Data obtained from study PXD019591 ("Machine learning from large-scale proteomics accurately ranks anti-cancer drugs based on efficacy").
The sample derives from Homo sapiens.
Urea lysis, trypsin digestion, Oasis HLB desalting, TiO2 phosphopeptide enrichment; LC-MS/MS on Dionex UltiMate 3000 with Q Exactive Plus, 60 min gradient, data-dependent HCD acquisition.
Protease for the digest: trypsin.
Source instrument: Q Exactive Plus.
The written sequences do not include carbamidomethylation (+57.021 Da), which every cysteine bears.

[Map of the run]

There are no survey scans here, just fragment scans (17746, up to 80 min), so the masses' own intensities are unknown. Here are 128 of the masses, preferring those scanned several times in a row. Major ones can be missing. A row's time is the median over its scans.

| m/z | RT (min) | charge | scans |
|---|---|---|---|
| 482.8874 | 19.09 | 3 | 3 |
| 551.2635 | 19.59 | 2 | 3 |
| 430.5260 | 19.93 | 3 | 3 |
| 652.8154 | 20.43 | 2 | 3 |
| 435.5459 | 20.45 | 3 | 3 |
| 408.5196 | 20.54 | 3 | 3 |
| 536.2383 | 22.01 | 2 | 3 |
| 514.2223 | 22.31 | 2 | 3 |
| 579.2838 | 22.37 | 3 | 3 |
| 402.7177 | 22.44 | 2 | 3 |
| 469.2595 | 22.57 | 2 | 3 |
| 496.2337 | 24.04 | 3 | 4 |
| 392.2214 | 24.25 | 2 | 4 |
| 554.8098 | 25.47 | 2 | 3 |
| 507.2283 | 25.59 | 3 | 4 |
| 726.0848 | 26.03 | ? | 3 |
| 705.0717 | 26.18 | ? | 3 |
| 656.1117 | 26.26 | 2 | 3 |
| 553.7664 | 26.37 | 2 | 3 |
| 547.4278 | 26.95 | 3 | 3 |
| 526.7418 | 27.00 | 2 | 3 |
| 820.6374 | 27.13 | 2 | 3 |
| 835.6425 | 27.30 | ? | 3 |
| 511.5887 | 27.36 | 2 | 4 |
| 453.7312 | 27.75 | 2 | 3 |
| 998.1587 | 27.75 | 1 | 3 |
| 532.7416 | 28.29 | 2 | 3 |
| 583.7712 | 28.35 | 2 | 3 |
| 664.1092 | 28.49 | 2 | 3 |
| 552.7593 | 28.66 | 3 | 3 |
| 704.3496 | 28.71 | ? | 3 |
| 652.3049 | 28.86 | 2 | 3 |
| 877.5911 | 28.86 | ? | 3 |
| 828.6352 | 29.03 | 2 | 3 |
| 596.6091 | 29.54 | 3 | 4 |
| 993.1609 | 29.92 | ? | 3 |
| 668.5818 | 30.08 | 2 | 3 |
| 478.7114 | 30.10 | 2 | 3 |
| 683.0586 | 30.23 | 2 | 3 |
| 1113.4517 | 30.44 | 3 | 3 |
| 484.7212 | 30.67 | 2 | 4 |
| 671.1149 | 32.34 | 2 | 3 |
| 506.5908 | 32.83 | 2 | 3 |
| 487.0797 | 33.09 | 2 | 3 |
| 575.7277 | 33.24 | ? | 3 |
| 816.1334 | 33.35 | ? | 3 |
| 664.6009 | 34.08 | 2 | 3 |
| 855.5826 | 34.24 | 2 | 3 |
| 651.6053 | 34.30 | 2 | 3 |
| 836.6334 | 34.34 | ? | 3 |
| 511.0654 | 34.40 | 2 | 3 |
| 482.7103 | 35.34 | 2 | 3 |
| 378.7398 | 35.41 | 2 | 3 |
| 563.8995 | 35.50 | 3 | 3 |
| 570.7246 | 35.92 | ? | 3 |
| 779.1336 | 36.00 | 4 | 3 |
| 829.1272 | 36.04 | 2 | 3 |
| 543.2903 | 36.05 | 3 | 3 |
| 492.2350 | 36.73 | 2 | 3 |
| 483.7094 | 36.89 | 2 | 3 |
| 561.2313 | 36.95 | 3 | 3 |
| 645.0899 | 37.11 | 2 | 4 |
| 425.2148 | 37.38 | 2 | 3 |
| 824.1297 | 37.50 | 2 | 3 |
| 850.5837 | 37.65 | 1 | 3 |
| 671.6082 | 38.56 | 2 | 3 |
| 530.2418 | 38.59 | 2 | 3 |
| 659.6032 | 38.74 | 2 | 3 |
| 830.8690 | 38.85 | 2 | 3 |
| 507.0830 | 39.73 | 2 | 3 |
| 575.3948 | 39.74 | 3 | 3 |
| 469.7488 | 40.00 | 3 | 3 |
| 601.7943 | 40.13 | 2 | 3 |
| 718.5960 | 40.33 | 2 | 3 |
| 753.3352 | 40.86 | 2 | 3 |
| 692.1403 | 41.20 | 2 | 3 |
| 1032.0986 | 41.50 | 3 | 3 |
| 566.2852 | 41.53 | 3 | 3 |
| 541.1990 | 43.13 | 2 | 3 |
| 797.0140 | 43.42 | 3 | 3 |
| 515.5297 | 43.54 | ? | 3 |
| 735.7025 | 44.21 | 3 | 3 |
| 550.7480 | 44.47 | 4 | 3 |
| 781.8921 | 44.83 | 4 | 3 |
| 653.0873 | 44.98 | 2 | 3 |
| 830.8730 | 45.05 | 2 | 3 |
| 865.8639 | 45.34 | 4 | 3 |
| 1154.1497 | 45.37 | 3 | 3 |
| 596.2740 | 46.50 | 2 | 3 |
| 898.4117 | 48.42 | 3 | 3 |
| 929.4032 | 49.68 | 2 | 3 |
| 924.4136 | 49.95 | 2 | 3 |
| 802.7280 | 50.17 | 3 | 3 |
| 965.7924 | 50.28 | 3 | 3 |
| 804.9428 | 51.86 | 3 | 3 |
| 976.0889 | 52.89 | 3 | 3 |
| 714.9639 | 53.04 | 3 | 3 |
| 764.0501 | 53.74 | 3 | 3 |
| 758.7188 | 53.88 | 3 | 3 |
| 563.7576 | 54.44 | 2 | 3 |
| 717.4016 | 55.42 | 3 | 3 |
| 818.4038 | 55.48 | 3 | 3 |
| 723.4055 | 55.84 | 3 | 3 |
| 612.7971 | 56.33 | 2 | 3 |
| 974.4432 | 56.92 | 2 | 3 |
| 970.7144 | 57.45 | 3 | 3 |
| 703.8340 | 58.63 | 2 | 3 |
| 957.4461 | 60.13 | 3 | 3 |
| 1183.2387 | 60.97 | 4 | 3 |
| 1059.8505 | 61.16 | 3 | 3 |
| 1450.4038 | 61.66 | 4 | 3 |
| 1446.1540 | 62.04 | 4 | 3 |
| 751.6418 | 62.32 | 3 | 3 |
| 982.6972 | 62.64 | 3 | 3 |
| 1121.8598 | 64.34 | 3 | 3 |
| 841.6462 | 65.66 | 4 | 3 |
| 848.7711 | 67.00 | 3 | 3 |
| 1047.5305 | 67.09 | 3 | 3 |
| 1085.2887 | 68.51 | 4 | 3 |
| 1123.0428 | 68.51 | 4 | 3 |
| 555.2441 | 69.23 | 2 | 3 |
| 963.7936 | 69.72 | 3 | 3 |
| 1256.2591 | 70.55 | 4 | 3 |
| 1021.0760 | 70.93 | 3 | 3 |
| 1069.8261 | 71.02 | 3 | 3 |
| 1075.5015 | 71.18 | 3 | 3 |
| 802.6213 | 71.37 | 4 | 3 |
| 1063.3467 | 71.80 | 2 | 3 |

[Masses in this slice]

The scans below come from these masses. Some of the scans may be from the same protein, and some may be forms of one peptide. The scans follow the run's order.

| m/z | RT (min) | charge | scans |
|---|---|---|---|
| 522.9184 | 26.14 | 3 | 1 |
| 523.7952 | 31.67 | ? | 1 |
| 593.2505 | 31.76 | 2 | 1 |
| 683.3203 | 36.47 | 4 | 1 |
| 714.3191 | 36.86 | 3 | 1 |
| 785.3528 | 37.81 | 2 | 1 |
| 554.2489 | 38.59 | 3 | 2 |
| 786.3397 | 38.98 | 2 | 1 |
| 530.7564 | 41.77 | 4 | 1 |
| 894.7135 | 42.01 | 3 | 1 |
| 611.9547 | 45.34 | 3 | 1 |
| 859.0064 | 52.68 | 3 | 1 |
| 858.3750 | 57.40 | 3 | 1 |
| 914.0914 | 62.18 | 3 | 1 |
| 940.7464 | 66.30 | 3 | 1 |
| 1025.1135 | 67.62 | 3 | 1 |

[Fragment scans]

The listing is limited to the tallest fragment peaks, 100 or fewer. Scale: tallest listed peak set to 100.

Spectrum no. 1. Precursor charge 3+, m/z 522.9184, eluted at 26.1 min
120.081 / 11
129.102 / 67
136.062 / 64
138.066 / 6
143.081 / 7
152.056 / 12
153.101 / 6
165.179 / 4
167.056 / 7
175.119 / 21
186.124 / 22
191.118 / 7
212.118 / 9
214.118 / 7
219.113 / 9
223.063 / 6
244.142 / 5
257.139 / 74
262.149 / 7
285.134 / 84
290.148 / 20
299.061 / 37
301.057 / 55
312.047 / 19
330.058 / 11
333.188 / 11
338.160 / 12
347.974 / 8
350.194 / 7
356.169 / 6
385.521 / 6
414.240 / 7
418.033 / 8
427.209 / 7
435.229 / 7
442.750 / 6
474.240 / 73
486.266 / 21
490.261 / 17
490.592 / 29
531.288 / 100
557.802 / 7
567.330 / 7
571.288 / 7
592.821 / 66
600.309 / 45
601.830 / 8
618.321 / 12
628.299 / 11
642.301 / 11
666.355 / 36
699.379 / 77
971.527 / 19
Assignments:
  120.081 immonium F
  143.081 int(AA)
  175.119 y1
  186.124 int(GK)
  191.118 int(FA-CO)
  214.118 int(AAA)
  219.113 int(FA)
  244.142 y2-H2O
  257.139 a2
  262.149 y2
  285.134 b2
  290.148 int(FAA)
  333.188 y3
  338.160 b3-H2O
  350.194 y7-H3PO4^2
  356.169 b3
  414.240 y8-H3PO4^2
  427.209 b4
  435.229 b9^2
  442.750 y9-H3PO4^2
  486.266 y10-H3PO4^2
  490.261 precursor-H3PO4^3
  490.592 precursor-H3PO4^3 isotope
  531.288 y5
  592.821 y13-H3PO4^2
  600.309 y6-H3PO4
  642.301 b7
  666.355 y14-H3PO4^2
  699.379 y7-H3PO4
  971.527 y10-H3PO4
Match: HFAAASGKVS[+79.9663]PTASR (0.99)
From: Tumor necrosis factor alpha-induced protein 3 (TNFAIP3, P21580)

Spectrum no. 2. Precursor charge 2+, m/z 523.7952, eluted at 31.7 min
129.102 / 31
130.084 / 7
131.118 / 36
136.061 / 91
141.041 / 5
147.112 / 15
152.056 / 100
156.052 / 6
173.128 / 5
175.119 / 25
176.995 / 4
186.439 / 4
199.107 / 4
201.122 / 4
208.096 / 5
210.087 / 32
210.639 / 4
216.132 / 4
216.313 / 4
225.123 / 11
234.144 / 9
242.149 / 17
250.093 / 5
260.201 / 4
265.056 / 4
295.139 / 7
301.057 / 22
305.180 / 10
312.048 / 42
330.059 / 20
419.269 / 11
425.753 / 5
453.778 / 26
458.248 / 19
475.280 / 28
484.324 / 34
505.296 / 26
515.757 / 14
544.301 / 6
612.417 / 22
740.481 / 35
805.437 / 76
Assignments:
  129.102 y1-H2O
  147.112 y1
  216.132 y2-H2O
  225.123 b2-NH3
  234.144 y2
  242.149 b2
  305.180 y3
  458.248 y10-H2O^2
  505.296 y5
  805.437 y9
Match: LQGSGVSLASK (0.99)
From: Neuroblast differentiation-associated protein AHNAK (AHNAK, Q09666)

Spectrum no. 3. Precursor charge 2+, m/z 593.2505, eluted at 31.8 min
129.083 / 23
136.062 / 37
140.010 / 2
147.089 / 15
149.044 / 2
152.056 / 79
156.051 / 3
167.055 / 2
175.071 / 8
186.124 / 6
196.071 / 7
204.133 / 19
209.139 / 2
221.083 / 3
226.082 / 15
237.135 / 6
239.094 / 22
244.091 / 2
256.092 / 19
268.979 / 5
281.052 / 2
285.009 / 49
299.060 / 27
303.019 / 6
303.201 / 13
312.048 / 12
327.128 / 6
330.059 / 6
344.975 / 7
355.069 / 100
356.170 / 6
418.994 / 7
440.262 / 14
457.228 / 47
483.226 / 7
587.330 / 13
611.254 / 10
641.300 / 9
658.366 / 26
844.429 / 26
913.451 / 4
Assignments:
  175.071 b2
  186.124 y2-H2O
  204.133 y2
  244.091 b3-H3PO4
  303.201 y3
  356.170 int(AFH)
  440.262 y4
  457.228 y9-H3PO4^2
  587.330 y5
  658.366 y6
  844.429 y8
  913.451 y9-H3PO4
Match: SSS[+79.9663]GEAFHVGK (0.99)
From: Alpha-2-HS-glycoprotein (AHSG, P12763, Bos taurus), a common contaminant

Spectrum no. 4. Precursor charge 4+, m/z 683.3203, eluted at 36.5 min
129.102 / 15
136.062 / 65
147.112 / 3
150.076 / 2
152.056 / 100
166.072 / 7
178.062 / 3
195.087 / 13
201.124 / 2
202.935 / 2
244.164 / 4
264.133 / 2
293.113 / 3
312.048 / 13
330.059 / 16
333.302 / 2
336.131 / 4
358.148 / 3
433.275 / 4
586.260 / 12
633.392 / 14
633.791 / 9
Assignments:
  129.102 y1-H2O
  147.112 y1
  195.087 b2
  358.148 b3
  433.275 y4
  586.260 b5
  633.392 y6
Match: GHYEVTGSDDETGKLQGS[+79.9663]GVSLASKK (0.25); alternatively GHYEVTGS[+79.9663]DDETGKLQGSGVSLASKK (0.15); alternatively GHYEVTGSDDET[+79.9663]GKLQGSGVSLASKK (0.10); alternatively GHYEVT[+79.9663]GSDDETGKLQGSGVSLASKK (0.05)
From: Neuroblast differentiation-associated protein AHNAK (AHNAK, Q09666), if the peptide is right

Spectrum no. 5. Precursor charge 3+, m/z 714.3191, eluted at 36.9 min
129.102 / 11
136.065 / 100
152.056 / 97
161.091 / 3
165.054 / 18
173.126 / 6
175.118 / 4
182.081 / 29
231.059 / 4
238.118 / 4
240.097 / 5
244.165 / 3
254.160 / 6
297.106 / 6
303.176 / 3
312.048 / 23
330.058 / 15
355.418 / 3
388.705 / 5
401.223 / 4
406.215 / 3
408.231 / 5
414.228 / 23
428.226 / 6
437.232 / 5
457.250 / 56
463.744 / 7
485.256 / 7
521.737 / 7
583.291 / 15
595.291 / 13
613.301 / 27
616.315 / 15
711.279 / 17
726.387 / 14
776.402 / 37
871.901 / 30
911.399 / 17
Assignments:
  175.118 y1
  254.160 b2
  303.176 y2
  388.705 b8-H3PO4^2
  408.231 b4
  437.232 b9-H3PO4^2
  457.250 y4
  521.737 b10^2
  613.301 y6-H3PO4
  711.279 y6
  726.387 y7-H3PO4
  776.402 b8-H3PO4
  911.399 y8
Match: RPPGPTTS[+79.9663]PASTSLSS[+79.9663]PGQR (0.55); alternatively RPPGPTT[+79.9663]SPASTSLSS[+79.9663]PGQR (0.20); alternatively RPPGPT[+79.9663]TSPASTSLSS[+79.9663]PGQR (0.10); alternatively RPPGPTTS[+79.9663]PASTSLS[+79.9663]SPGQR (0.05)
From: 1-phosphatidylinositol 4,5-bisphosphate phosphodiesterase beta-3 (PLCB3, Q01970)

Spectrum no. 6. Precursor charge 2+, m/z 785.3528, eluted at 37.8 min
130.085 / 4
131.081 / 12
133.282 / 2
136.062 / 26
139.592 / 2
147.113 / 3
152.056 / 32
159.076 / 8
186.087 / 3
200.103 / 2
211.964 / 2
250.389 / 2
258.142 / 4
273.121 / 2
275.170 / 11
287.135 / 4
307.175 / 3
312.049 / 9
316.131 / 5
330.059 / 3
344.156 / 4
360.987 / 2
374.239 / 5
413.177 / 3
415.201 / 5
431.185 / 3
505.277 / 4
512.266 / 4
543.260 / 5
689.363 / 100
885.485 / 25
Assignments:
  130.085 y1-NH3
  131.081 a2
  147.113 y1
  159.076 b2
  186.087 int(QG)
  200.103 int(AQ)
  258.142 y2-NH3
  273.121 int(QGS)
  275.170 y2
  287.135 b3
  316.131 int(PSM)
  344.156 b4
  374.239 y3
  413.177 b5-H2O
  415.201 int(VPSM)
  431.185 b5
  505.277 y4
  543.260 int(PSMVQ)
  689.363 y6
  885.485 y8
Match: SAQGSSS[+79.9663]PVPSMVQK (0.75); alternatively SAQGSS[+79.9663]SPVPSMVQK (0.20)
From: Nuclear pore complex protein Nup214 (NUP214, P35658)

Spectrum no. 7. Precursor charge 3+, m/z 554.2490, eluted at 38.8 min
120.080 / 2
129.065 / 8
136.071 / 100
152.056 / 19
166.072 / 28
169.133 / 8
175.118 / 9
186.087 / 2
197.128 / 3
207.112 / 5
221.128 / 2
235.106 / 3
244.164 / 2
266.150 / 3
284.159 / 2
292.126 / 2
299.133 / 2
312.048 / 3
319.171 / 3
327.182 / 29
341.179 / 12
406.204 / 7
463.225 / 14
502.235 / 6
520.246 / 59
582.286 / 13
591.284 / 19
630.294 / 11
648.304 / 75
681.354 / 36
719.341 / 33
Assignments:
  129.065 int(AG)
  169.133 a2
  175.118 y1
  186.087 int(GAG)
  197.128 b2
  207.112 int(YA-CO)
  235.106 int(YA)
  266.150 b3-H2O
  284.159 b3
  292.126 int(YAG)
  319.171 y3
  406.204 y4
  463.225 y5
  502.235 y6-H2O
  520.246 y6
  582.286 b7-H3PO4
  591.284 y7
  630.294 y8-H2O
  648.304 y8
  681.354 b8-H3PO4
  719.341 y9
Match: PVSSAAS[+79.9663]VYAGAGGSGSR (0.50); alternatively PVSS[+79.9663]AASVYAGAGGSGSR (0.40); alternatively PVS[+79.9663]SAASVYAGAGGSGSR (0.05)
From: Keratin, type I cytoskeletal 18 (KRT18, P05783) (or a close relative)

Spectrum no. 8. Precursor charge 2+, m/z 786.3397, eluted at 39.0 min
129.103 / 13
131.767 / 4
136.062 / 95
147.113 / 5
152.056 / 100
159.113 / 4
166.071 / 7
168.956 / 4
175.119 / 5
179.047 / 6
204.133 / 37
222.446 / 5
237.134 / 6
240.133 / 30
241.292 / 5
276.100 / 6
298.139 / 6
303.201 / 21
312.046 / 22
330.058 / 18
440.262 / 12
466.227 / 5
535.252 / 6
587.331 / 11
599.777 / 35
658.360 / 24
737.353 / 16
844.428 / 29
Assignments:
  129.103 y1-H2O
  147.113 y1
  204.133 y2
  240.133 b3-H2O
  303.201 y3
  440.262 y4
  466.227 y9^2
  587.331 y5
  658.360 y6
  737.353 precursor-H3PO4^2
  844.428 y8
Match: ASVES[+79.9663]SSGEAFHVGK (0.30); alternatively ASVESSS[+79.9663]GEAFHVGK (0.25); alternatively ASVESS[+79.9663]SGEAFHVGK (0.25); alternatively AS[+79.9663]VESSSGEAFHVGK (0.15)
From: Alpha-2-HS-glycoprotein (AHSG, P12763, Bos taurus), a common contaminant

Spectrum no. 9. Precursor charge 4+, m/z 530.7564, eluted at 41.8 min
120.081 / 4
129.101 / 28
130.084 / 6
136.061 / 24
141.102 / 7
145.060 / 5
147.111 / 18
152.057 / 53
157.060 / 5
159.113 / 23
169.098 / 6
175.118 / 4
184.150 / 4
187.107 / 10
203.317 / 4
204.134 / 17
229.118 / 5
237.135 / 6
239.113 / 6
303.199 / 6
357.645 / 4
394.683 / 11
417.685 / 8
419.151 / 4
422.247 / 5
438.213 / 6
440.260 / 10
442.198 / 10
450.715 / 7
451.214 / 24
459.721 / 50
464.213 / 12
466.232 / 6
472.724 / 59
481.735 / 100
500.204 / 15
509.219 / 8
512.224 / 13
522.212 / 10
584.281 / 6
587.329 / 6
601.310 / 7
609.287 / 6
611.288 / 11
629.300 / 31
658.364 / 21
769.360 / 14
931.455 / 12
Compared with scan 3, this peptide measures about 934.51 Da heavier. The peaks in common include that scan's y2, y3, y4, y5 and y6.
Assignments:
  120.081 immonium F
  129.101 y1-H2O
  130.084 y1-NH3
  147.111 y1
  187.107 y2-NH3
  204.134 y2
  239.113 b2
  303.199 y3
  422.247 y4-H2O
  440.260 y4
  466.232 y9^2
  512.224 b5-H2O
  587.329 y5
  601.310 a6
  611.288 b6-H2O
  629.300 b6
  658.364 y6
  769.360 b8-H2O
  931.455 y9
Match: HTFSGVASVESSSGEAFHVGK (0.90)
From: Alpha-2-HS-glycoprotein (AHSG, P12763, Bos taurus), a common contaminant

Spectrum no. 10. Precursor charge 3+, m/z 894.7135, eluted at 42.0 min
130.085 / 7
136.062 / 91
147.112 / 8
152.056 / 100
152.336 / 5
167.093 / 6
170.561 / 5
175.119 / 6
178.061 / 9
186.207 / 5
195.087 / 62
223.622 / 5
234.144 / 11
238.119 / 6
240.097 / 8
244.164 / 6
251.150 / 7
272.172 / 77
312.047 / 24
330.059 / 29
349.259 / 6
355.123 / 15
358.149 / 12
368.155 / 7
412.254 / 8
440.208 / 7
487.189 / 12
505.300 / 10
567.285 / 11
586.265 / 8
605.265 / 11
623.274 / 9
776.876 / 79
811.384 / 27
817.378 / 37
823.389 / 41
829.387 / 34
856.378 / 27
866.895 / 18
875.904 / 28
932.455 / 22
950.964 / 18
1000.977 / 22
Assignments:
  130.085 y1-NH3
  147.112 y1
  167.093 a2
  195.087 b2
  234.144 y2
  358.149 b3
  487.189 b4
  586.265 b5
Match: GHYEVTGSDDETGKLQGS[+79.9663]GVS[+79.9663]LASK (0.30); alternatively GHYEVT[+79.9663]GSDDETGKLQGS[+79.9663]GVSLASK (0.20); alternatively GHYEVTGS[+79.9663]DDETGKLQGS[+79.9663]GVSLASK (0.15); alternatively GHYEVTGSDDET[+79.9663]GKLQGS[+79.9663]GVSLASK (0.10)
From: Neuroblast differentiation-associated protein AHNAK (AHNAK, Q09666), if the peptide is right

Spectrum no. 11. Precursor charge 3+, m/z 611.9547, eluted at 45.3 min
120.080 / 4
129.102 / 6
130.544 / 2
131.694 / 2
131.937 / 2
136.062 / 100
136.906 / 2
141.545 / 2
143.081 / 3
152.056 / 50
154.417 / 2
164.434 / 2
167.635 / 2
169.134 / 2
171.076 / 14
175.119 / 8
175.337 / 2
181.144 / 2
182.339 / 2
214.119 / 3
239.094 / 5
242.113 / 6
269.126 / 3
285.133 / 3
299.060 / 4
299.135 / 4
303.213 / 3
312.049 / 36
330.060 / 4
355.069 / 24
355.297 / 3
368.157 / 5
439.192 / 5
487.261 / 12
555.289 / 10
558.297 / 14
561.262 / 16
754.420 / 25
Assignments:
  143.081 a2
  171.076 b2
  175.119 y1
  214.119 a3
  242.113 b3
  299.135 b4
  368.157 b5-H2O
  439.192 b6-H2O
  487.261 y5
  555.289 y13-H3PO4^2
  558.297 y6
  754.420 y8
Match: [+42.0106]-AGAGSAAVSGAGT[+79.9663]PVAGPTGR (0.75); alternatively [+42.0106]-AGAGSAAVS[+79.9663]GAGTPVAGPTGR (0.10)
From: SNARE-associated protein Snapin (SNAPIN, O95295)

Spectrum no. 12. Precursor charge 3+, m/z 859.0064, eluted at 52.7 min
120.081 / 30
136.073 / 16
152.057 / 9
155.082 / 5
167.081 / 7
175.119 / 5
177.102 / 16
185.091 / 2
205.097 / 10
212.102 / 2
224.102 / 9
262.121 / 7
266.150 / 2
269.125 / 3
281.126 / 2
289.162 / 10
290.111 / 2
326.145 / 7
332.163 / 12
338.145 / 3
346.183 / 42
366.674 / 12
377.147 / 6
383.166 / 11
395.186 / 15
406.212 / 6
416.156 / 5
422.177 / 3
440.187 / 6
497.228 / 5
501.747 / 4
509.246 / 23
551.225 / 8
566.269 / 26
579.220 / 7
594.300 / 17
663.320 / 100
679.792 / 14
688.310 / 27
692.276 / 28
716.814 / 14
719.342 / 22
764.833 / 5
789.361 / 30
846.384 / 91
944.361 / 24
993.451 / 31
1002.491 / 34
Assignments:
  120.081 immonium F
  136.073 immonium Y
  155.082 int(GP)
  175.119 y1
  177.102 a2
  205.097 b2
  212.102 int(GGP)
  262.121 b3
  269.125 int(GGGP)
  289.162 y3
  332.163 y7^2
  346.183 y4
  366.674 y8-H3PO4^2
  377.147 b4
  383.166 int(PGGGN)
  395.186 y9-H3PO4^2
  416.156 b5-H2O
  497.228 y11-H3PO4^2
  509.246 y5
  566.269 y6
  579.220 b6-H2O
  663.320 y7
  688.310 y16-H3PO4^2
  716.814 y17-H3PO4^2
  789.361 y9-H3PO4
  846.384 y10-H3PO4
  944.361 y10
  993.451 y11-H3PO4
Match: GFGDGYNGYGGGPGGGNFGGS[+79.9663]PGYGGGR (0.99)
From: Heterogeneous nuclear ribonucleoproteins A2/B1 (HNRNPA2B1, P22626)

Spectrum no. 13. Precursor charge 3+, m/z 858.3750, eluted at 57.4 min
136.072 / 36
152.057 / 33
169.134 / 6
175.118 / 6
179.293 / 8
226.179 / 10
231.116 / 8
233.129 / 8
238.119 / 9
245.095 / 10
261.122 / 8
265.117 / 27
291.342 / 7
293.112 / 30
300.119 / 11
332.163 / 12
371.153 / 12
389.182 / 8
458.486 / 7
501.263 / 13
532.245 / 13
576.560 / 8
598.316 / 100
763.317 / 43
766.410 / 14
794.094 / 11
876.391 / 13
Assignments:
  265.117 a2
  293.112 b2
  300.119 int(PSD)
  501.263 y4
  598.316 y5
  766.410 y7
Match: YETPSDAIEVIS[+79.9663]PASS[+79.9663]PAPPQEK (0.20); alternatively YET[+79.9663]PSDAIEVISPASS[+79.9663]PAPPQEK (0.10); alternatively YETPSDAIEVIS[+79.9663]PAS[+79.9663]SPAPPQEK (0.05); alternatively YETPSDAIEVISPAS[+79.9663]S[+79.9663]PAPPQEK (0.05)
From: Nuclear receptor corepressor 1 (NCOR1, O75376), if the peptide is right

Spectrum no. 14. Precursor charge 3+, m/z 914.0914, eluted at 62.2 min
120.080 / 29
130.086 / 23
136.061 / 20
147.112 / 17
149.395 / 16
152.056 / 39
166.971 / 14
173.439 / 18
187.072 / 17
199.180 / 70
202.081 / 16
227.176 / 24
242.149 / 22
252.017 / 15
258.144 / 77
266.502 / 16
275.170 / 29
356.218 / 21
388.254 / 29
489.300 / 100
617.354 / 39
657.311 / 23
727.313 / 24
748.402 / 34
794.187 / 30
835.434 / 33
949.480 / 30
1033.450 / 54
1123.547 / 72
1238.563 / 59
Assignments:
  120.080 immonium F
  130.086 y1-NH3
  147.112 y1
  187.072 int(GE)
  199.180 a2
  202.081 int(SN)
  227.176 b2
  242.149 int(IQ)
  258.144 y2-NH3
  275.170 y2
  356.218 b3
  388.254 y3
  489.300 y4
  617.354 y5
  657.311 b6
  748.402 y6
  835.434 y7
  949.480 y8
  1033.450 b9
  1123.547 y10
  1238.563 y11
Match: LLEDGEDFNLGDALDSSNSMQTIQK (0.99)
From: Keratin, type I cytoskeletal 18 (KRT18, P05783) (or a close relative)

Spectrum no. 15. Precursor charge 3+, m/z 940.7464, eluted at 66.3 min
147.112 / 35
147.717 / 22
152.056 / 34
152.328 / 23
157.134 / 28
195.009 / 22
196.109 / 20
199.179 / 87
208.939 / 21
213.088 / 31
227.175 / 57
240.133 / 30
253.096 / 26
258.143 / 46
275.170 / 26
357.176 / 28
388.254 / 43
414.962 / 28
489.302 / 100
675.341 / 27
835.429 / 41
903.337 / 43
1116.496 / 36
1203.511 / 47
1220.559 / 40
Compared with scan 14, the neutral mass is about 79.96 Da heavier. Shared peaks include that scan's b2, y1, y2, y3, y4 and y7. Shifted by that mass: scan 14's y10 to 1203.511.
Assignments:
  147.112 y1
  199.179 a2
  227.175 b2
  258.143 y2-NH3
  275.170 y2
  357.176 int(LGDA)
  388.254 y3
  489.302 y4
  835.429 y7
  1203.511 y10
  1220.559 y11-H3PO4
Match: LLEDGEDFNLGDALDS[+79.9663]SNSMQTIQK (0.50); alternatively LLEDGEDFNLGDALDSS[+79.9663]NSMQTIQK (0.30); alternatively LLEDGEDFNLGDALDSSNS[+79.9663]MQTIQK (0.05)
From: Keratin, type I cytoskeletal 18 (KRT18, P05783) (or a close relative)

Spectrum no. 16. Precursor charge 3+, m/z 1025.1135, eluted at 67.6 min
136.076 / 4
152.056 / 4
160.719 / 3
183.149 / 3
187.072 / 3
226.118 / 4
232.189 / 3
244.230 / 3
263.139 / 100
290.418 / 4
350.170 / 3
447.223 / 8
Assignments:
  136.076 immonium Y
  187.072 b2
  263.139 y2
  350.170 y3
  447.223 y4
Match: GEAYEPLAWNPEESTGGPHS[+79.9663]APPTAPSPF (0.20); alternatively GEAY[+79.9663]EPLAWNPEESTGGPHSAPPTAPSPF (0.15); alternatively GEAYEPLAWNPEES[+79.9663]TGGPHSAPPTAPSPF (0.10); alternatively GEAYEPLAWNPEESTGGPHSAPPT[+79.9663]APSPF (0.10)
From: Tumor necrosis factor alpha-induced protein 3 (TNFAIP3, P21580), if the peptide is right

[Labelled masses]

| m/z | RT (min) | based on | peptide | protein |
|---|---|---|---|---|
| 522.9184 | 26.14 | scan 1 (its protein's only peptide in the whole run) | HFAAASGKVS[+79.9663]PTASR | TNFAIP3 (rests on one peptide) |
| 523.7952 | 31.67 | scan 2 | LQGSGVSLASK | AHNAK |
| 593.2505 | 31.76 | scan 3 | SSS[+79.9663]GEAFHVGK | AHSG of Bos taurus, a contaminant |
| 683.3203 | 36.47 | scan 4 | GHYEVTGSDDETGKLQGS[+79.9663]GVSLASKK (only a guess) | AHNAK, if the peptide is right |
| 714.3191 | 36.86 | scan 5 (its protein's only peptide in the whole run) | RPPGPTTS[+79.9663]PASTSLSS[+79.9663]PGQR (site uncertain) | PLCB3 (rests on one peptide) |
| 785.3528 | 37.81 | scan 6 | SAQGSSS[+79.9663]PVPSMVQK (site uncertain) | NUP214 |
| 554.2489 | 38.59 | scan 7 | PVSSAAS[+79.9663]VYAGAGGSGSR (site uncertain) | KRT18 (or a close relative) |
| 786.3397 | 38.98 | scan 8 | ASVES[+79.9663]SSGEAFHVGK (site uncertain) | AHSG of Bos taurus, a contaminant |
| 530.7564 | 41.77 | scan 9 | HTFSGVASVESSSGEAFHVGK | AHSG of Bos taurus, a contaminant |
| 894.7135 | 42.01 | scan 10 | GHYEVTGSDDETGKLQGS[+79.9663]GVS[+79.9663]LASK (only a guess) | AHNAK, if the peptide is right |
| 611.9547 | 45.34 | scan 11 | [+42.0106]-AGAGSAAVSGAGT[+79.9663]PVAGPTGR (site uncertain) | SNAPIN |
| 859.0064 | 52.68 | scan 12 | GFGDGYNGYGGGPGGGNFGGS[+79.9663]PGYGGGR | HNRNPA2B1 |
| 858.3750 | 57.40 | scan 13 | YETPSDAIEVIS[+79.9663]PASS[+79.9663]PAPPQEK (only a guess) | NCOR1, if the peptide is right |
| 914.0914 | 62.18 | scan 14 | LLEDGEDFNLGDALDSSNSMQTIQK | KRT18 (or a close relative) |
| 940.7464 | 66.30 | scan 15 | LLEDGEDFNLGDALDS[+79.9663]SNSMQTIQK (site uncertain) | KRT18 (or a close relative) |
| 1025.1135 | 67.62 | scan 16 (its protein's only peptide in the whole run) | GEAYEPLAWNPEESTGGPHS[+79.9663]APPTAPSPF (only a guess) | TNFAIP3, if the peptide is right (rests on one peptide) |

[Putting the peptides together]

- Scans 3, 8 and 9: 3 peptides of Alpha-2-HS-glycoprotein (AHSG, P12763, Bos taurus), a common contaminant. These scans cover residues 313-333 of its 359 residues.
- Scans 7, 14 and 15: 2 peptides of Keratin, type I cytoskeletal 18 (KRT18, P05783). These scans cover residues 28-45 and 383-407 of its 430 residues.